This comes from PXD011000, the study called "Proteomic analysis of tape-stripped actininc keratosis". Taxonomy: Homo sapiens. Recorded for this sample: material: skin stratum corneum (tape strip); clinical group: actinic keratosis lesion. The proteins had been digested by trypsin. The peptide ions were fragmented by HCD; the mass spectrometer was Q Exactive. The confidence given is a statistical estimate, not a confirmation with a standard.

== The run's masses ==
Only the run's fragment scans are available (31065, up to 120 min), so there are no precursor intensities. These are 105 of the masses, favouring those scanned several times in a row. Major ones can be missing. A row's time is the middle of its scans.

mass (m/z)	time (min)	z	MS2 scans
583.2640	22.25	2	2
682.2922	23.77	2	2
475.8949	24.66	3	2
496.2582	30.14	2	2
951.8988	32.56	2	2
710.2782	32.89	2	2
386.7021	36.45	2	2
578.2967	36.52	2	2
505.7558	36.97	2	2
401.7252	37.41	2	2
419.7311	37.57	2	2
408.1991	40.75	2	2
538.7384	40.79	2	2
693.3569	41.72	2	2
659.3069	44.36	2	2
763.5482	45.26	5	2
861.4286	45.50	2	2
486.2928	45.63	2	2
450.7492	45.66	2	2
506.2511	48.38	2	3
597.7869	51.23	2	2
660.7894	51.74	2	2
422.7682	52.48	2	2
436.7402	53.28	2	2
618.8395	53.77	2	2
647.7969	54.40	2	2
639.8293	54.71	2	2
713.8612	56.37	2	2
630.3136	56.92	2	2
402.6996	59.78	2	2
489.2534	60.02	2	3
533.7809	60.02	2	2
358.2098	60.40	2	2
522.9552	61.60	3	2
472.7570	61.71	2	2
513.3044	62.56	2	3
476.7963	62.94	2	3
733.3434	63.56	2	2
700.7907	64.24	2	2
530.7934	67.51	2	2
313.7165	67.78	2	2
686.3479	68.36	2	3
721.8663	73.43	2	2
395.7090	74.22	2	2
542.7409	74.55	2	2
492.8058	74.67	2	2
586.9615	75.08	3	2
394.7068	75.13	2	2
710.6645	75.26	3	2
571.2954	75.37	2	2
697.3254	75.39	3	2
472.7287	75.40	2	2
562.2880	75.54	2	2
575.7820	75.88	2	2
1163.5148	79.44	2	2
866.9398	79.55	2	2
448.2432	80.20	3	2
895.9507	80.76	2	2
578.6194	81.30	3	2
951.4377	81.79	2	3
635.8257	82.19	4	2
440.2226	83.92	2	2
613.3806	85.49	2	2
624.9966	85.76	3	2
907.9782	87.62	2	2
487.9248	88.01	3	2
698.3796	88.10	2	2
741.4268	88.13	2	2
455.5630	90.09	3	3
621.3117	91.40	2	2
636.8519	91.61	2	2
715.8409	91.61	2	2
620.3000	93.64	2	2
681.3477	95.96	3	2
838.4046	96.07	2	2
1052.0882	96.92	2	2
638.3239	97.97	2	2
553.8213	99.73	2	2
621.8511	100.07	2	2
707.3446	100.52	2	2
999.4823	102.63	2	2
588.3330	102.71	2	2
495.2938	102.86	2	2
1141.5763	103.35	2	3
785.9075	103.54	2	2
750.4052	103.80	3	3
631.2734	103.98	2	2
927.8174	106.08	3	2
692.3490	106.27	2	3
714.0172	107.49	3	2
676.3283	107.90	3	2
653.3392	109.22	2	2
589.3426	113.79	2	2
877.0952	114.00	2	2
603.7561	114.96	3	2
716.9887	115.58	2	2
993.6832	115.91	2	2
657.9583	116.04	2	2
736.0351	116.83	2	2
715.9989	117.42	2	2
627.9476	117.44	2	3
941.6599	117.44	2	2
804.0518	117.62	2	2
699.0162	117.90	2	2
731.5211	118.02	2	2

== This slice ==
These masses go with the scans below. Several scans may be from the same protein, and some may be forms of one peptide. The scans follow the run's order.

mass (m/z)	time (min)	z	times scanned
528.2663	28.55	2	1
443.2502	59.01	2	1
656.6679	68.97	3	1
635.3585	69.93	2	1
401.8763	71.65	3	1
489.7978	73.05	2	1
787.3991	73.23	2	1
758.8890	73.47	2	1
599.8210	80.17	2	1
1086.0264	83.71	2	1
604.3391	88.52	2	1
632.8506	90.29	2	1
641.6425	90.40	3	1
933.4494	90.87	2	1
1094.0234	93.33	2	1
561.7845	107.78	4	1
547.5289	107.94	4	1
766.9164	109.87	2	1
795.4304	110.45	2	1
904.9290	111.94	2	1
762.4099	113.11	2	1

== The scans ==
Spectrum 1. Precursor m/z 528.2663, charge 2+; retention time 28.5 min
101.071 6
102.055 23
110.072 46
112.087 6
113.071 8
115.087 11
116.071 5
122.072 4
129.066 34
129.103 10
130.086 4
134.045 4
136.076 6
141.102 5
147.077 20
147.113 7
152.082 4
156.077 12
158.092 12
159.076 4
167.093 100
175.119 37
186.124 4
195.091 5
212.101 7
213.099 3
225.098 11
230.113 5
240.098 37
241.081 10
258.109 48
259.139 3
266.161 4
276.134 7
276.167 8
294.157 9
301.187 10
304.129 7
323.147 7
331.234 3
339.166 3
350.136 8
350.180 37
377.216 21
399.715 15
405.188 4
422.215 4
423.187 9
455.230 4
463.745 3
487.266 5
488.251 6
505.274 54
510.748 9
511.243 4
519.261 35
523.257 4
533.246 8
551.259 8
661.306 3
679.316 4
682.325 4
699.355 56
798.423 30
Identified fragments: imm. Q (101.071) | a1 (102.055) | imm. H (110.072) | imm. R-NH3 (112.087) | y1-NH3 (158.092) | y1 (175.119) | a2 (230.113) | b2-H2O (240.098) | b2-NH3 (241.081) | b2 (258.109) | y2-NH3 (259.139) | internal VH(cam)-CO (266.161) | b4 2+ (276.134) | y2 (276.167) | internal VH(cam) (294.157) | internal H(cam)Q (323.147) | b3-H2O (339.166) | y5 2+ (350.180) | y3 (377.216) | y6 2+ (399.715) | internal QVH(cam) (422.215) | y7-NH3 2+ (455.230) | y7 2+ (463.745) | y4-H2O (487.266) | y4-NH3 (488.251) | y4 (505.274) | p-H2O 2+ (519.261) | b4-H2O (533.246) | b4 (551.259) | b5-H2O (661.306) | b5 (679.316) | y5-NH3 (682.325) | y5 (699.355) | y6 (798.423)
Ranking:
1) EQVH(cam)QTTR: 0.90

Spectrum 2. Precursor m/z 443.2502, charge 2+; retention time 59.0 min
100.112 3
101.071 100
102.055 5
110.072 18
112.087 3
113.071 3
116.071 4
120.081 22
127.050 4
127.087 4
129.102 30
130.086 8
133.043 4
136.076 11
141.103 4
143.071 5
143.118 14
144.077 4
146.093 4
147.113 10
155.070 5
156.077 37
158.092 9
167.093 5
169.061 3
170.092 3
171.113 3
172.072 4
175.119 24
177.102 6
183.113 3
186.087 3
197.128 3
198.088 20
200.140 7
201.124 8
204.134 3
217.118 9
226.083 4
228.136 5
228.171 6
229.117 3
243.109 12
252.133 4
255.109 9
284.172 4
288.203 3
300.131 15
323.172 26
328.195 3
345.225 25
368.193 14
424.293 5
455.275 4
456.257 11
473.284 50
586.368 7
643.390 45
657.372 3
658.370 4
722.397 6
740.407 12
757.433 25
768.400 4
Identified fragments: a1 (101.071) | imm. R-NH3 (112.087) | internal GI-CO (143.118) | internal NG-CO (144.077) | y1-NH3 (158.092) | internal GI (171.113) | internal NG (172.072) | y1 (175.119) | internal QG (186.087) | b2-NH3 (226.083) | b2 (243.109) | y2 (288.203) | b3 (300.131) | y3-NH3 (328.195) | y3 (345.225) | y4-H2O (455.275) | y4-NH3 (456.257) | y4 (473.284) | y5 (586.368) | y6 (643.390) | y7-NH3 (740.407) | y7 (757.433)
Ranking:
1) (cam)-ANGIQGLR: 0.85
2) something unlisted: 0.15

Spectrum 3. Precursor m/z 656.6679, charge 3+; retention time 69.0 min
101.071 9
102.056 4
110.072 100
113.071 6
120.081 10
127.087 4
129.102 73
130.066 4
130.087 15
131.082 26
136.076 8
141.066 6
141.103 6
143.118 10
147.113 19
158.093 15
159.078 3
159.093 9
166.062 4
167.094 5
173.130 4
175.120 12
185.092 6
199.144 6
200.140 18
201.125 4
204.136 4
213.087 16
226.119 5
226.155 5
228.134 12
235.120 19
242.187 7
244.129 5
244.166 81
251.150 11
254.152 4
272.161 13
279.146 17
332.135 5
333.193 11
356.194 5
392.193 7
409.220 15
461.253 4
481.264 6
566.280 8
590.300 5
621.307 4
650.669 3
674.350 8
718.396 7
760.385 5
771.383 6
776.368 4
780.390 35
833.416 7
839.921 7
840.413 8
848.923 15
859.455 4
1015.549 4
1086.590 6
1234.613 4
Identified fragments: imm. Q (101.071) | imm. E (102.056) | imm. H (110.072) | y1-H2O (129.102) | y1-NH3 (130.087) | a1 (131.082) | y1 (147.113) | b1 (159.078) | imm. W (159.093) | internal PD-CO (185.092) | internal PD (213.087) | internal HP (235.120) | internal DK (244.129) | a2 (244.166) | internal LH (251.150) | b2-H2O (254.152) | b2 (272.161) | y2 (333.193) | b3 (409.220) | y3 (461.253) | y7 2+ (481.264) | y14 3+ (566.280) | y4 (590.300) | b5 (621.307) | p-H2O 3+ (650.669) | y11 2+ (674.350) | y5 (718.396) | y13-H2O 2+ (771.383) | y13 2+ (780.390) | y6 (833.416) | y14-H2O 2+ (839.921) | y14-NH3 2+ (840.413) | y14 2+ (848.923) | y10 (1234.613)
Ranking:
1) (cam)-TLHPDLGTDKDKEQWK: 0.85
2) something unlisted: 0.15

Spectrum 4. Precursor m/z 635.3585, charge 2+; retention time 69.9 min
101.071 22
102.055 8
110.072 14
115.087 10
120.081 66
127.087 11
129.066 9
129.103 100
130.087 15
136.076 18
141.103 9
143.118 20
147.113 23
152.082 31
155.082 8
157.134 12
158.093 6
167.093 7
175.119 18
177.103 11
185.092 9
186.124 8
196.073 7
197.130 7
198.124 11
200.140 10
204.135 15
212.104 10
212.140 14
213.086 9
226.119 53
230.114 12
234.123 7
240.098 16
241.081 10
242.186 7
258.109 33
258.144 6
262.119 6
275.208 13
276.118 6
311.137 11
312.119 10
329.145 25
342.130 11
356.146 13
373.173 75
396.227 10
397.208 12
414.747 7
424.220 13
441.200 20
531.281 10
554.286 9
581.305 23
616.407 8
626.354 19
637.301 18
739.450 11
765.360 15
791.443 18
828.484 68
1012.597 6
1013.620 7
Identified fragments: a1 (101.071) | imm. E (102.055) | y1-H2O (129.103) | y1-NH3 (130.087) | y1 (147.113) | a2 (230.114) | b2-H2O (240.098) | b2-NH3 (241.081) | b2 (258.109) | y2 (275.208) | b3-H2O (311.137) | b3-NH3 (312.119) | b3 (329.145) | internal PDE (342.130) | internal AIPD (397.208) | y7 2+ (414.747) | b4-H2O (424.220) | internal PDEV (441.200) | internal PDEVI (554.286) | y5 (616.407) | p-H2O 2+ (626.354) | y7 (828.484) | y9 (1012.597)
Ranking:
1) QEAIPDEVIKK: 0.99

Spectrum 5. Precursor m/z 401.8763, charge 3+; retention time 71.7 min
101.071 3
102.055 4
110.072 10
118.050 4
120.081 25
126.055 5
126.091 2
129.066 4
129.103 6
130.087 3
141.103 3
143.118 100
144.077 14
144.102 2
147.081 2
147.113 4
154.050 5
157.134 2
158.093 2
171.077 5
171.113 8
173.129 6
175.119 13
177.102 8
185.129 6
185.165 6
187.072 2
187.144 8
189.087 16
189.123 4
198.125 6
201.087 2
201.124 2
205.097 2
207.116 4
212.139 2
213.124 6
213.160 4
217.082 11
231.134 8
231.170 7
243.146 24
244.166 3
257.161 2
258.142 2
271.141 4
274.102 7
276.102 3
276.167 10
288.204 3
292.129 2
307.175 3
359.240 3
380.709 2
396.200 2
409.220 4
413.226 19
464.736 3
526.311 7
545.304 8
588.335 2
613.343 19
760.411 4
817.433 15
Identified fragments: imm. E (102.055) | imm. H (110.072) | imm. F (120.081) | a1 (143.118) | y1-NH3 (158.093) | b1 (171.113) | internal SI-CO (173.129) | y1 (175.119) | internal GF-CO (177.102) | internal EG (187.072) | internal SE-CO (189.087) | internal SI (201.124) | internal GF (205.097) | y3 2+ (207.116) | internal SE (217.082) | b2 (258.142) | internal SEG (274.102) | y2 (276.167) | internal GFS (292.129) | y5 2+ (307.175) | y6 2+ (380.709) | p-NH3 3+ (396.200) | y7 2+ (409.220) | y3 (413.226) | y4 (526.311) | y5 (613.343) | y6 (760.411) | y7 (817.433)
Ranking:
1) (cam)-LSEGFSIHTR: 0.80
2) something unlisted: 0.20

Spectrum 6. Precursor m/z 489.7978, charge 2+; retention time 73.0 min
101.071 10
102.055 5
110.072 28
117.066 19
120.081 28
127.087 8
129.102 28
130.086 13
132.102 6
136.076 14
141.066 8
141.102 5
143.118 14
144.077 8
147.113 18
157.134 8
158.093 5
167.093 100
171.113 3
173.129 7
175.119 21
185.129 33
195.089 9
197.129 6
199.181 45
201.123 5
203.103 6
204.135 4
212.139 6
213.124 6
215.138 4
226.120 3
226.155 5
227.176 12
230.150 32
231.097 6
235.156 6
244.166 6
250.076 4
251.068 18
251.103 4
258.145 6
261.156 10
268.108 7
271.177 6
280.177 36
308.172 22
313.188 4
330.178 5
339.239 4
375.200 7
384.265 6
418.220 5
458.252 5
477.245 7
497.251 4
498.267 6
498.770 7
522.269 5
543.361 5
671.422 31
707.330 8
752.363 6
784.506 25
Identified fragments: imm. Q (101.071) | imm. H (110.072) | y1-NH3 (158.093) | a1 (167.093) | y1 (175.119) | y2-NH3 (271.177) | a2 (280.177) | b2 (308.172) | internal IQA (313.188) | b3-H2O (418.220) | y5 (543.361) | y6 (671.422) | y7 (784.506)
Ranking:
1) H(cam)IQALAIR: 0.45
2) (cam)-HIQALAIR: 0.40
Too few site-determining ions to place the modification firmly.

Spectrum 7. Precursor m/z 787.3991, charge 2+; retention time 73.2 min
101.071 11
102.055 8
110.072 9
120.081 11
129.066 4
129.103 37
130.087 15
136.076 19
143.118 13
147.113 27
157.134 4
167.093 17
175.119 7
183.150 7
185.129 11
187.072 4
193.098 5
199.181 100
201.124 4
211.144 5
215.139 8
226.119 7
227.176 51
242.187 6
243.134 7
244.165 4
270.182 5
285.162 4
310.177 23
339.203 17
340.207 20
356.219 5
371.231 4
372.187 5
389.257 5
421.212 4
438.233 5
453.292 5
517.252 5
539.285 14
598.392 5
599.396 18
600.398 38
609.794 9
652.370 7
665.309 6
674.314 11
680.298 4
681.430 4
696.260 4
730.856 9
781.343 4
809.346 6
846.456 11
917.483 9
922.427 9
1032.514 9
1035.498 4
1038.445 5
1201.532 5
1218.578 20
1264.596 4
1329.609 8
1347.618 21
Identified fragments: imm. Q (101.071) | imm. E (102.055) | imm. H (110.072) | y1-H2O (129.103) | y1-NH3 (130.087) | imm. Y (136.076) | y1 (147.113) | internal EG (187.072) | a2 (199.181) | internal LT (215.139) | b2 (227.176) | internal LE (243.134) | y2 (310.177) | b3 (356.219) | y3-NH3 (421.212) | y3 (438.233) | y4 (539.285) | y10 2+ (609.794) | y5 (652.370) | y11-H2O 2+ (665.309) | y11 2+ (674.314) | y12 2+ (730.856) | y6 (846.456) | y7 (917.483) | b8 (922.427) | y8 (1032.514) | y10 (1218.578) | y11-H2O (1329.609) | y11 (1347.618)
Ranking:
1) LLEGEDAH(cam)LTQYK: 0.90

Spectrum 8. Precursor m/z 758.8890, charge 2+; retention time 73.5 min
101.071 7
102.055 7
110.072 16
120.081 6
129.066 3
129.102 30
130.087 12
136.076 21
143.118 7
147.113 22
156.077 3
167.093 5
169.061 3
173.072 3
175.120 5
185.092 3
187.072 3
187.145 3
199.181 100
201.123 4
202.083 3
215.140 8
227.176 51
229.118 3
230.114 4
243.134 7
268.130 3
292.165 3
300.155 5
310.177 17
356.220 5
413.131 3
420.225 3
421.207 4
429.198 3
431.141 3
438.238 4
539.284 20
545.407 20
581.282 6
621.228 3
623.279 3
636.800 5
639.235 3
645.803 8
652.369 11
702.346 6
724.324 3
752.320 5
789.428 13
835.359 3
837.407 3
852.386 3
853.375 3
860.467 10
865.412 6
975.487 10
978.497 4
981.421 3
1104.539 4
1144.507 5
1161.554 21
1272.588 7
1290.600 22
Against scan 7, this peptide measures about 57.02 Da lighter. The peaks in common include scan 7's b2, b3, y1, y2, y3, y4 and y5. Shifted by that mass: that scan's b8 to 865.412, y6 to 789.428, y7 to 860.467, y8 to 975.487, y10 to 1161.554.
Identified fragments: imm. Q (101.071) | imm. E (102.055) | imm. H (110.072) | y1-H2O (129.102) | y1-NH3 (130.087) | imm. Y (136.076) | y1 (147.113) | internal EG-H2O (169.061) | internal EG (187.072) | internal LT-CO (187.145) | a2 (199.181) | internal LT (215.140) | b2 (227.176) | internal TQ (230.114) | internal LE (243.134) | y2-H2O (292.165) | internal LEG (300.155) | y2 (310.177) | b3 (356.220) | y3-H2O (420.225) | y3-NH3 (421.207) | internal LEGE (429.198) | internal EGED (431.141) | y3 (438.238) | y4 (539.284) | y10 2+ (581.282) | y11-H2O 2+ (636.800) | y11 2+ (645.803) | y5 (652.369) | y12 2+ (702.346) | y6 (789.428) | a8 (837.407) | y7 (860.467) | b8 (865.412) | y8 (975.487) | b9 (978.497) | y9 (1104.539) | y10 (1161.554) | y11-H2O (1272.588) | y11 (1290.600)
Ranking:
1) LLEGEDAHLTQYK: 0.99

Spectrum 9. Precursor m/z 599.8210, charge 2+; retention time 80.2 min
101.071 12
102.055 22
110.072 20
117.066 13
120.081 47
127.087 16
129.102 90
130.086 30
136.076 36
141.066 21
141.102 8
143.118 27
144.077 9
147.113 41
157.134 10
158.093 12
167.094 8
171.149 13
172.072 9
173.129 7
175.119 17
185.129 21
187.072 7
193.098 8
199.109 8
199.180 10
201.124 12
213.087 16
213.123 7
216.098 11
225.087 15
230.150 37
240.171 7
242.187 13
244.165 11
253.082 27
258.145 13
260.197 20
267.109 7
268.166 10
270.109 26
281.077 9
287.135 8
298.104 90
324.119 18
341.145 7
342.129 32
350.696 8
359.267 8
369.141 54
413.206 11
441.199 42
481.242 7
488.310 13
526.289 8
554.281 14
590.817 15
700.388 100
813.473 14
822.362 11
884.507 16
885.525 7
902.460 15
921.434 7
Identified fragments: a1 (101.071) | imm. E (102.055) | y1-H2O (129.102) | y1-NH3 (130.086) | y1 (147.113) | y2-H2O (242.187) | y2 (260.197) | a2 (287.135) | b2-NH3 (298.104) | internal PDE-H2O (324.119) | internal PDE (342.129) | y6 2+ (350.696) | y3 (359.267) | b3-NH3 (369.141) | internal PDEV (441.199) | b4-H2O (481.242) | y4 (488.310) | internal PDEVI (554.281) | p-H2O 2+ (590.817) | y6 (700.388) | y7 (813.473) | b7-H2O (822.362) | y8 (884.507) | b8-H2O (921.434)
Ranking:
1) QE(cam)AIPDEVIK: 0.55
2) (cam)-QEAIPDEVIK: 0.15
3) something unlisted: 0.30
Too few site-determining ions to place the modification firmly.

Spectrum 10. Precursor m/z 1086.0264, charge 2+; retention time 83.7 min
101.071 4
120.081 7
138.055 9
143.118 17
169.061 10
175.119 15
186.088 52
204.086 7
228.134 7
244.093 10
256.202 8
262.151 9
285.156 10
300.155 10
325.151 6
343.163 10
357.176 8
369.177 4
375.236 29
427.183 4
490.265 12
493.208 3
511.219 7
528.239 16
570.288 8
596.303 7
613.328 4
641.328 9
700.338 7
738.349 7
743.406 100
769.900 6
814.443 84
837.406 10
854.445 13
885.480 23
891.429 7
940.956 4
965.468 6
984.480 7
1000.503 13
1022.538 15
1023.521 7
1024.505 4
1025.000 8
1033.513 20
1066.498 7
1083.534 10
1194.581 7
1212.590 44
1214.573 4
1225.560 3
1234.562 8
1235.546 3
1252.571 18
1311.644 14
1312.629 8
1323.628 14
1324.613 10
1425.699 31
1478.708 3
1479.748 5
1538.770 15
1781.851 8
Identified fragments: none made
Ranking: no confident match

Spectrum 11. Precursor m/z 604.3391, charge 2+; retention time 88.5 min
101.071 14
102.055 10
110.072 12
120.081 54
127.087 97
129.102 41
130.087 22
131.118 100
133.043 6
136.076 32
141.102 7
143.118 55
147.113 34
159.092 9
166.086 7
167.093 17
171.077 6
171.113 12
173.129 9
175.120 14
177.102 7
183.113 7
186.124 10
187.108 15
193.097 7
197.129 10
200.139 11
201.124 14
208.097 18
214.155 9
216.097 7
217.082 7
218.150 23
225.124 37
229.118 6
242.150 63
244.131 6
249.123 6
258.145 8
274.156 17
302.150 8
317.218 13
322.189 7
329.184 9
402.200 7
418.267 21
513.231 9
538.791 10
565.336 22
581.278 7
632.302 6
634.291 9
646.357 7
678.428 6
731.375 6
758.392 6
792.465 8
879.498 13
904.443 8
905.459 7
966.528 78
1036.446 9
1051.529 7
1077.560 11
Identified fragments: imm. Q (101.071) | imm. F (120.081) | y1-H2O (129.102) | y1-NH3 (130.087) | y1 (147.113) | y2-H2O (200.139) | y2-NH3 (201.124) | a2 (214.155) | y2 (218.150) | b2-NH3 (225.124) | b2 (242.150) | y3 (317.218) | b3 (329.184) | internal SSNI (402.200) | y4 (418.267) | b5-NH3 (513.231) | y10-H2O 2+ (538.791) | y5 (565.336) | y7 (792.465) | y8 (879.498) | y9 (966.528) | y10-NH3 (1077.560)
Ranking:
1) LQSSNIFTVAK: 0.99

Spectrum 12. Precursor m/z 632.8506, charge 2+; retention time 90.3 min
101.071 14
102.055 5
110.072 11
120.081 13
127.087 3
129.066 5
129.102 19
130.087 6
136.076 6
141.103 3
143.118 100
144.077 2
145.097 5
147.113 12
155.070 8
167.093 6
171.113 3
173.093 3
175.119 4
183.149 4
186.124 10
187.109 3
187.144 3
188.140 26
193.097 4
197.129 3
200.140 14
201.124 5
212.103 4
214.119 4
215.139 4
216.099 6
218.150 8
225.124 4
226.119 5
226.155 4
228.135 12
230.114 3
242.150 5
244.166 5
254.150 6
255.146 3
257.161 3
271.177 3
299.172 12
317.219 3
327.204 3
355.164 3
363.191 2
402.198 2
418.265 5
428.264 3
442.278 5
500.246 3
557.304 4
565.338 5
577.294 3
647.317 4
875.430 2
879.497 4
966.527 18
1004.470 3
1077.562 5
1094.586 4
Compared with scan 11, the neutral mass is about 57.02 Da heavier. The peaks in common include that scan's y1, y2, y3, y4, y5, y8 and y9. Moved by the same mass: scan 11's b2 to 299.172.
Identified fragments: imm. Q (101.071) | imm. F (120.081) | y1-H2O (129.102) | y1-NH3 (130.087) | a1 (143.118) | y1 (147.113) | b1 (171.113) | y2-H2O (200.140) | y2-NH3 (201.124) | internal QS (216.099) | y2 (218.150) | internal NI (228.135) | a2 (271.177) | b2 (299.172) | y3 (317.219) | internal SSNI (402.198) | y4 (418.265) | y5 (565.338) | y8 (879.497) | y9 (966.527) | y10-NH3 (1077.562) | y10 (1094.586)
Ranking:
1) (cam)-LQSSNIFTVAK: 0.90

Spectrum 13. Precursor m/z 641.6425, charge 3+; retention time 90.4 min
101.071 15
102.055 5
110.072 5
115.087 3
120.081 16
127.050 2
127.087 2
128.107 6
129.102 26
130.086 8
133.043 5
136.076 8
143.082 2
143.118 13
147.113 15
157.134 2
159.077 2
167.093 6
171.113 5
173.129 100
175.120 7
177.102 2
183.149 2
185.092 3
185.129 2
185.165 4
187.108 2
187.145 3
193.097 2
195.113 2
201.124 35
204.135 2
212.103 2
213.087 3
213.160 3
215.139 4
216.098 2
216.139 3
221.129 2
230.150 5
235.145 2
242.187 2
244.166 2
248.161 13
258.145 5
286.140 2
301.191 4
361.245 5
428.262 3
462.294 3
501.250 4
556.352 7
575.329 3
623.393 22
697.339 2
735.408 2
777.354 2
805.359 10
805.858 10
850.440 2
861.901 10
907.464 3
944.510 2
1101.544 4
Identified fragments: imm. H (110.072) | imm. F (120.081) | y1-H2O (129.102) | y1-NH3 (130.086) | imm. C(cam) (133.043) | internal IG-CO (143.118) | y1 (147.113) | internal IG (171.113) | a2 (173.129) | internal VI-CO (185.165) | internal LT-CO (187.145) | b2 (201.124) | internal VI (213.160) | internal LT (215.139) | y2-H2O (230.150) | y2 (248.161) | y3 (361.245) | y4 (462.294) | y6 (735.408) | y14 2+ (805.359) | y14 2+ isotope (805.858) | y7 (850.440) | y15 2+ (861.901) | y8 (907.464) | y9 (1101.544)
Ranking:
1) TVIGC(cam)SGFH(cam)GDC(cam)LTLTK: 0.90

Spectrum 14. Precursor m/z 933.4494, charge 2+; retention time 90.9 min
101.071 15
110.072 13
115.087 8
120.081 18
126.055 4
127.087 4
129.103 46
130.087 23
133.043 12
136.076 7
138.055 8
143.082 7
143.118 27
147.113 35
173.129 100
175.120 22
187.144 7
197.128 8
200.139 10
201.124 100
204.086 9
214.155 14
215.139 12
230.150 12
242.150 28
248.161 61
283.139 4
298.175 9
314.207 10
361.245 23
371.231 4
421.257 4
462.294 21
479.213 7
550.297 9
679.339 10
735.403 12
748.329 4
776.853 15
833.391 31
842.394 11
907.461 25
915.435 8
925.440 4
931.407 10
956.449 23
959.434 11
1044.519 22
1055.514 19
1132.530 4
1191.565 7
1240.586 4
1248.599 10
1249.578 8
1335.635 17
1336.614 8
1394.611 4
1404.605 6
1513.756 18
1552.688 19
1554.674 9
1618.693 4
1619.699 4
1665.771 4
Against scan 13, the neutral mass is about 57.02 Da lighter. Recurring here: that scan's b2, y1, y2, y3, y4, y6 and y8. Shifted by that mass, divided by the ion's charge: that scan's y9 to 1044.519, y14 2+ to 776.853, y15 2+ to 833.391.
Identified fragments: imm. H (110.072) | imm. F (120.081) | y1-H2O (129.103) | y1-NH3 (130.087) | imm. C(cam) (133.043) | y1 (147.113) | a2 (173.129) | internal LT-CO (187.144) | internal LT-H2O (197.128) | b2 (201.124) | internal LT (215.139) | y2-H2O (230.150) | y2 (248.161) | b3 (314.207) | y3 (361.245) | b4 (371.231) | y4 (462.294) | y6 (735.403) | y13 2+ (748.329) | y14 2+ (776.853) | y15 2+ (833.391) | y8 (907.461) | b9 (959.434) | y9 (1044.519) | y10 (1191.565) | y11 (1248.599) | y12 (1335.635) | b13 (1404.605) | y14 (1552.688) | y15 (1665.771)
Ranking:
1) TVIGC(cam)SGFHGDC(cam)LTLTK: 0.99

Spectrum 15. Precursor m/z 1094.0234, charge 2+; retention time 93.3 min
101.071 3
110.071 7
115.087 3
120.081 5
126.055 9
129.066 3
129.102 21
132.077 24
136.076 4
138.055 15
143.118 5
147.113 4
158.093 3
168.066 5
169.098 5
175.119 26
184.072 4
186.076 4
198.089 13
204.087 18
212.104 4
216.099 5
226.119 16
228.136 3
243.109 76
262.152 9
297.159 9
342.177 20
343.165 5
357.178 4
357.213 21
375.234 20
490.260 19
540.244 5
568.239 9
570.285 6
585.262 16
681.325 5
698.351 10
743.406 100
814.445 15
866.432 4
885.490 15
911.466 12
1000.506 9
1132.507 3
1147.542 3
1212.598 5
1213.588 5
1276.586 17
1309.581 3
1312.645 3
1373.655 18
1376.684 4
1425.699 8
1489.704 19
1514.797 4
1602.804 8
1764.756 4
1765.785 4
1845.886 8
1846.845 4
Identified fragments: imm. Q (101.071) | y1-NH3 (158.093) | internal AP (169.098) | y1 (175.119) | internal APG (226.119) | internal QV (228.136) | b2 (243.109) | y2 (262.152) | b3 (342.177) | internal NVE (343.165) | internal EIN (357.178) | y3 (375.234) | y4 (490.260) | b6-NH3 (568.239) | b6 (585.262) | b7-NH3 (681.325) | b7 (698.351) | y7 (743.406) | y8 (814.445) | y16 2+ (866.432) | y9 (885.490) | b9 (911.466) | y10 (1000.506) | y11 (1147.542) | y12 (1276.586) | y14-CH4SO (1425.699) | y14 (1489.704) | y15 (1602.804) | y18 (1845.886)
Ranking:
1) (cam)-GQVGGEINVEM(ox)DAAPGVDLSR: 0.70
2) something unlisted: 0.30

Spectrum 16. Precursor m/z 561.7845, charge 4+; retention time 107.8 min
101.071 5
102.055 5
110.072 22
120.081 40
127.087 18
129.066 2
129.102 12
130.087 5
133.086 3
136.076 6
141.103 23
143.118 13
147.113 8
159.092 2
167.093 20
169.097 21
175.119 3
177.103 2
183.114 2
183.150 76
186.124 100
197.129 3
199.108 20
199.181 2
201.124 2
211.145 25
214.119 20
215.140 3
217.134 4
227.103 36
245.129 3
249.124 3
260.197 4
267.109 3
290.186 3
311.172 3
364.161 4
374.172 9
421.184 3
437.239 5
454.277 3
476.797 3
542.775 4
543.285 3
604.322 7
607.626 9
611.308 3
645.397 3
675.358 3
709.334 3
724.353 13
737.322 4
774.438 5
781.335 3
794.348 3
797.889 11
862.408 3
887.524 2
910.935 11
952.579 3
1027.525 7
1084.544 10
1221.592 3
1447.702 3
Identified fragments: imm. Q (101.071) | imm. E (102.055) | imm. H (110.072) | imm. F (120.081) | y1-H2O (129.102) | y1-NH3 (130.087) | y1 (147.113) | internal PL-CO (183.150) | a2 (186.124) | internal VP (197.129) | internal PE-CO (199.108) | internal PL (211.145) | b2 (214.119) | internal FP-CO (217.134) | internal PE (227.103) | internal FP (245.129) | y2 (260.197) | internal EH (267.109) | b3 (311.172) | internal PEH (364.161) | internal PEF (374.172) | internal PLPE (437.239) | y3 (454.277) | y8 2+ (542.775) | y14 3+ (607.626) | y9 2+ (611.308) | y11 2+ (724.353) | internal PEFPEH (737.322) | y12 2+ (797.889) | y13 2+ (862.408) | y14 2+ (910.935) | y8 (1084.544) | y9 (1221.592) | y11 (1447.702)
Ranking:
1) NVPLPEFPEHPFQEEH(cam)LK: 0.70
2) something unlisted: 0.30

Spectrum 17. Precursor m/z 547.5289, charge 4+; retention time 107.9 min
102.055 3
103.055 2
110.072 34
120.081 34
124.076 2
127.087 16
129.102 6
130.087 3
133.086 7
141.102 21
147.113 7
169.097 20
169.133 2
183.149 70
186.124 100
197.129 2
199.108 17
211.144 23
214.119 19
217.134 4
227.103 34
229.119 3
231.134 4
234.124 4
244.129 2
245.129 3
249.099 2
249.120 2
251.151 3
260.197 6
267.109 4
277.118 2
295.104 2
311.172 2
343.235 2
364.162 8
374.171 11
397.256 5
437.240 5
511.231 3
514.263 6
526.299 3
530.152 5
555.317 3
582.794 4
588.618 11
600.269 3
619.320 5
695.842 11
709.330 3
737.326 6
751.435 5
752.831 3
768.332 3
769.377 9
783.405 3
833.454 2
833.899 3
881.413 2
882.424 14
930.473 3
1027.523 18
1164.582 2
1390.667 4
Identified fragments: imm. E (102.055) | imm. H (110.072) | imm. F (120.081) | y1-H2O (129.102) | y1-NH3 (130.087) | y1 (147.113) | internal VP-CO (169.133) | internal PL-CO (183.149) | a2 (186.124) | internal VP (197.129) | internal PE-CO (199.108) | internal PL (211.144) | b2 (214.119) | internal FP-CO (217.134) | internal PE (227.103) | internal FP (245.129) | internal EH-H2O (249.099) | internal HL (251.151) | y2 (260.197) | internal EH (267.109) | internal EF (277.118) | b3 (311.172) | internal PEH (364.162) | internal PEF (374.171) | y3 (397.256) | internal PLPE (437.240) | internal FPEH (511.231) | y8 2+ (514.263) | y4 (526.299) | y9 2+ (582.794) | y14 3+ (588.618) | internal PEFPE (600.269) | y11 2+ (695.842) | internal PEFPEH (737.326) | internal PFQEEH (768.332) | y12 2+ (769.377) | y6 (783.405) | y13 2+ (833.899) | y14 2+ (882.424) | y7 (930.473) | y8 (1027.523) | y9 (1164.582) | y11 (1390.667)
Ranking:
1) NVPLPEFPEHPFQEEHLK: 0.99

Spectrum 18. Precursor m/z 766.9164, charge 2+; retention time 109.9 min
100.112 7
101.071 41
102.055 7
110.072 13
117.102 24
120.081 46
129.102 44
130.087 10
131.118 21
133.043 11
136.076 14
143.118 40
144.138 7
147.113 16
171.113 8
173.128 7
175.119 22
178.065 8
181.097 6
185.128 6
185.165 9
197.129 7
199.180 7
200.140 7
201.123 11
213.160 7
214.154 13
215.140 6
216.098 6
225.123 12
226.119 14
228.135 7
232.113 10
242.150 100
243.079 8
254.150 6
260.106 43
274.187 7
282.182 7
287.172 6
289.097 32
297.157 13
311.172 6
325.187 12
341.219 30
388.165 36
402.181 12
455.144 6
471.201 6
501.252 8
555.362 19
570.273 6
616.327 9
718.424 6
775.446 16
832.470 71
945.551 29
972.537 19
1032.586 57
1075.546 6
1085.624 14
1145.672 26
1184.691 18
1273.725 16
Identified fragments: imm. Q (101.071) | imm. C(cam) (133.043) | imm. Y (136.076) | y1 (175.119) | internal LGG (228.135) | a2 (232.113) | b2 (260.106) | y2 (274.187) | internal PLA (282.182) | b3 (388.165) | internal C(cam)QL (402.181) | b4 (501.252) | y5 (555.362) | b5-H2O (570.273) | y6 (718.424) | y7 (775.446) | y8 (832.470) | y9 (945.551) | y10 (1032.586) | y11 (1145.672) | y12 (1273.725)
Ranking:
1) VC(cam)QLSLGGYPLAVR: 0.99

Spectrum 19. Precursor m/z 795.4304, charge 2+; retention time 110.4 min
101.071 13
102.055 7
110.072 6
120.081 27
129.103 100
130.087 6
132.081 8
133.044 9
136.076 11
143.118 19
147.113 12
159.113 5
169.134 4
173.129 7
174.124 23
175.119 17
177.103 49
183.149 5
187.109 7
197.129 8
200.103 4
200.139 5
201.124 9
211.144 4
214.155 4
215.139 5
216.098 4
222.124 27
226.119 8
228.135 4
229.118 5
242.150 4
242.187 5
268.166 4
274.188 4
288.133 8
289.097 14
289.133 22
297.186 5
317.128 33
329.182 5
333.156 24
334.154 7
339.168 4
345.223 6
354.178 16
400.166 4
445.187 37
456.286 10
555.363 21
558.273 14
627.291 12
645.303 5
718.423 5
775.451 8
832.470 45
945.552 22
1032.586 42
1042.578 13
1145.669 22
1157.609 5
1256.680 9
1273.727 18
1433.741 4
Compared with scan 18, the neutral mass is about 57.03 Da heavier. Recurring here: scan 18's y5, y6, y7, y8, y9, y10, y11 and y12. Moved by the same mass: that scan's b2 to 317.128, b3 to 445.187, b4 to 558.273.
Identified fragments: imm. Q (101.071) | a1 (129.103) | imm. C(cam) (133.044) | imm. Y (136.076) | internal LS-CO (173.129) | y1 (175.119) | internal PL-CO (183.149) | internal LS (201.124) | internal PL (211.144) | internal QL-CO (214.155) | internal LGG (228.135) | internal QL (242.150) | y2 (274.188) | internal C(cam)Q (289.097) | a2 (289.133) | b2 (317.128) | internal QLS (329.182) | y3 (345.223) | b3 (445.187) | y5 (555.363) | b4 (558.273) | b5-H2O (627.291) | b5 (645.303) | y6 (718.423) | y7 (775.451) | y8 (832.470) | y9 (945.552) | y10 (1032.586) | y11 (1145.669) | y12 (1273.727)
Ranking:
1) (cam)-VC(cam)QLSLGGYPLAVR: 0.90

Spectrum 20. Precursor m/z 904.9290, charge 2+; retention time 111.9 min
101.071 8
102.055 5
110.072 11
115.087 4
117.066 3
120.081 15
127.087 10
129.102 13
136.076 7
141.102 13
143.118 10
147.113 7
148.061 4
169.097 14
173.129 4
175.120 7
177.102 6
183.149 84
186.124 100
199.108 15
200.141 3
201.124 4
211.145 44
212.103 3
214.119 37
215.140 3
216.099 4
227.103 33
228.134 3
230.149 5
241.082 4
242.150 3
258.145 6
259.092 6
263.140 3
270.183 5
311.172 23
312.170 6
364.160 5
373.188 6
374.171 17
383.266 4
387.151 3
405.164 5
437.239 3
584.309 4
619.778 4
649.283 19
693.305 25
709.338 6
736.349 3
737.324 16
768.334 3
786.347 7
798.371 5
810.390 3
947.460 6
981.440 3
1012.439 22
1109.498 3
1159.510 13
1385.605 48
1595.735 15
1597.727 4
Relative to scan 17, this peptide measures about 378.24 Da lighter. The peaks in common include scan 17's b2 and b3. Shifted by that mass: scan 17's y4 to 148.061 (y1 here), y6 to 405.164 (y3 here), y8 to 649.283 (y5 here), y9 to 786.347 (y6 here), y11 to 1012.439 (y8 here).
Identified fragments: imm. Q (101.071) | imm. E (102.055) | imm. H (110.072) | imm. F (120.081) | y1 (148.061) | internal PL-CO (183.149) | a2 (186.124) | internal PE-CO (199.108) | internal PL (211.145) | b2 (214.119) | internal PE (227.103) | y2-H2O (259.092) | b3 (311.172) | internal PEH (364.160) | internal PFQ (373.188) | internal PEF (374.171) | y3-H2O (387.151) | y3 (405.164) | internal PLPE (437.239) | internal PLPEF (584.309) | y5 (649.283) | y11 2+ (693.305) | internal PEFPEH (737.324) | y6-H2O (768.334) | y6 (786.347) | y13 2+ (798.371) | y8 (1012.439) | y9 (1159.510) | y11 (1385.605) | y13 (1595.735)
Ranking:
1) NVPLPEFPEHPFQEE: 0.99

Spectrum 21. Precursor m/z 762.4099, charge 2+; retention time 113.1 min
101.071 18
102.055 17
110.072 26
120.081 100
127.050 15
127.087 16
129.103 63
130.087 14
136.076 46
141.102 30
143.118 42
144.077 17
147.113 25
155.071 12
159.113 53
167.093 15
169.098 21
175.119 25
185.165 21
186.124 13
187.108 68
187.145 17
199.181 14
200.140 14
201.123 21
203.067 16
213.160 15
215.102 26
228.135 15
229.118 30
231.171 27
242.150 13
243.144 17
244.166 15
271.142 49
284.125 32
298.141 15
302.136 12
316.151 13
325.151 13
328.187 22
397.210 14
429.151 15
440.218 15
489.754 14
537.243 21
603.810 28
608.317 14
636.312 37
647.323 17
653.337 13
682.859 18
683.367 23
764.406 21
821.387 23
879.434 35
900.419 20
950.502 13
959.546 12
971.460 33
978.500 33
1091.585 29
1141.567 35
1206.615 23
Identified fragments: a2 (101.071) | imm. H (110.072) | a3 (200.140) | y2-H2O (213.160) | b3 (228.135) | y2 (231.171) | internal DSV-H2O (284.125) | internal LDS-H2O (298.141) | internal DSV (302.136) | internal LDS (316.151) | internal DVL (328.187) | b8 2+ (440.218) | b9 2+ (489.754) | b5 (537.243) | b11 2+ (603.810) | a6 (608.317) | b6 (636.312) | b12 2+ (647.323) | b7 (764.406) | b8 (879.434) | a9 (950.502) | b9 (978.500) | b10 (1091.585) | b11 (1206.615)
Ranking:
1) GAVH(cam)DVKDVLDSVL: 0.65
2) GAVHD(cam)VKDVLDSVL: 0.05
3) something unlisted: 0.30
Too few site-determining ions to place the modification firmly.

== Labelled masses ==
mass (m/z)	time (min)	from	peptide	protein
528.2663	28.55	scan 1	EQVH(cam)QTTR	KRT17 (or a close relative)
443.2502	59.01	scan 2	(cam)-ANGIQGLR	IDE
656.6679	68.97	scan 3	(cam)-TLHPDLGTDKDKEQWK	LDHA
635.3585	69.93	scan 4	QEAIPDEVIKK	IDE
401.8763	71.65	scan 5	(cam)-LSEGFSIHTR (uncertain)	PSMB1, if the peptide is right
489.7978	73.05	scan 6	H(cam)IQALAIR (site uncertain)	IDE
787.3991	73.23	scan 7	LLEGEDAH(cam)LTQYK	KRT17 (or a close relative)
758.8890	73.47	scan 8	LLEGEDAHLTQYK	KRT17 (or a close relative)
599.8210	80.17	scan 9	QE(cam)AIPDEVIK (uncertain)	IDE, if the peptide is right
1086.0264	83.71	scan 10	unlabelled	-
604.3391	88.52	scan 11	LQSSNIFTVAK	AP1B1
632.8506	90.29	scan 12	(cam)-LQSSNIFTVAK	AP1B1
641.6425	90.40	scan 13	TVIGC(cam)SGFH(cam)GDC(cam)LTLTK	PSMB1
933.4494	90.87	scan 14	TVIGC(cam)SGFHGDC(cam)LTLTK	PSMB1
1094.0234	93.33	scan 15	(cam)-GQVGGEINVEM(ox)DAAPGVDLSR (uncertain)	KRT17 (or a close relative), if the peptide is right
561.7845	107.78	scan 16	NVPLPEFPEHPFQEEH(cam)LK (uncertain)	IDE, if the peptide is right
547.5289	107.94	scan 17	NVPLPEFPEHPFQEEHLK	IDE
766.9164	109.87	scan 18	VC(cam)QLSLGGYPLAVR	ENDOU
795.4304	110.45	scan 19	(cam)-VC(cam)QLSLGGYPLAVR	ENDOU
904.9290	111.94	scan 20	NVPLPEFPEHPFQEE	IDE
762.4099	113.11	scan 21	GAVH(cam)DVKDVLDSVL (uncertain)	DCD, if the peptide is right

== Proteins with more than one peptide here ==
- Scans 1, 7 and 8: 2 peptides of Keratin, type I cytoskeletal 17 (KRT17, Q04695). These scans cover residues 387-399 and 425-432 of its 432 residues. Scan 15 may belong here too.
- Scans 2, 4, 6, 17 and 20: 5 peptides of Insulin-degrading enzyme (IDE, P14735). These scans cover residues 282-299, 502-512, 840-847 and 885-892 of its 1019 residues. Scans 9 and 16 may belong here too.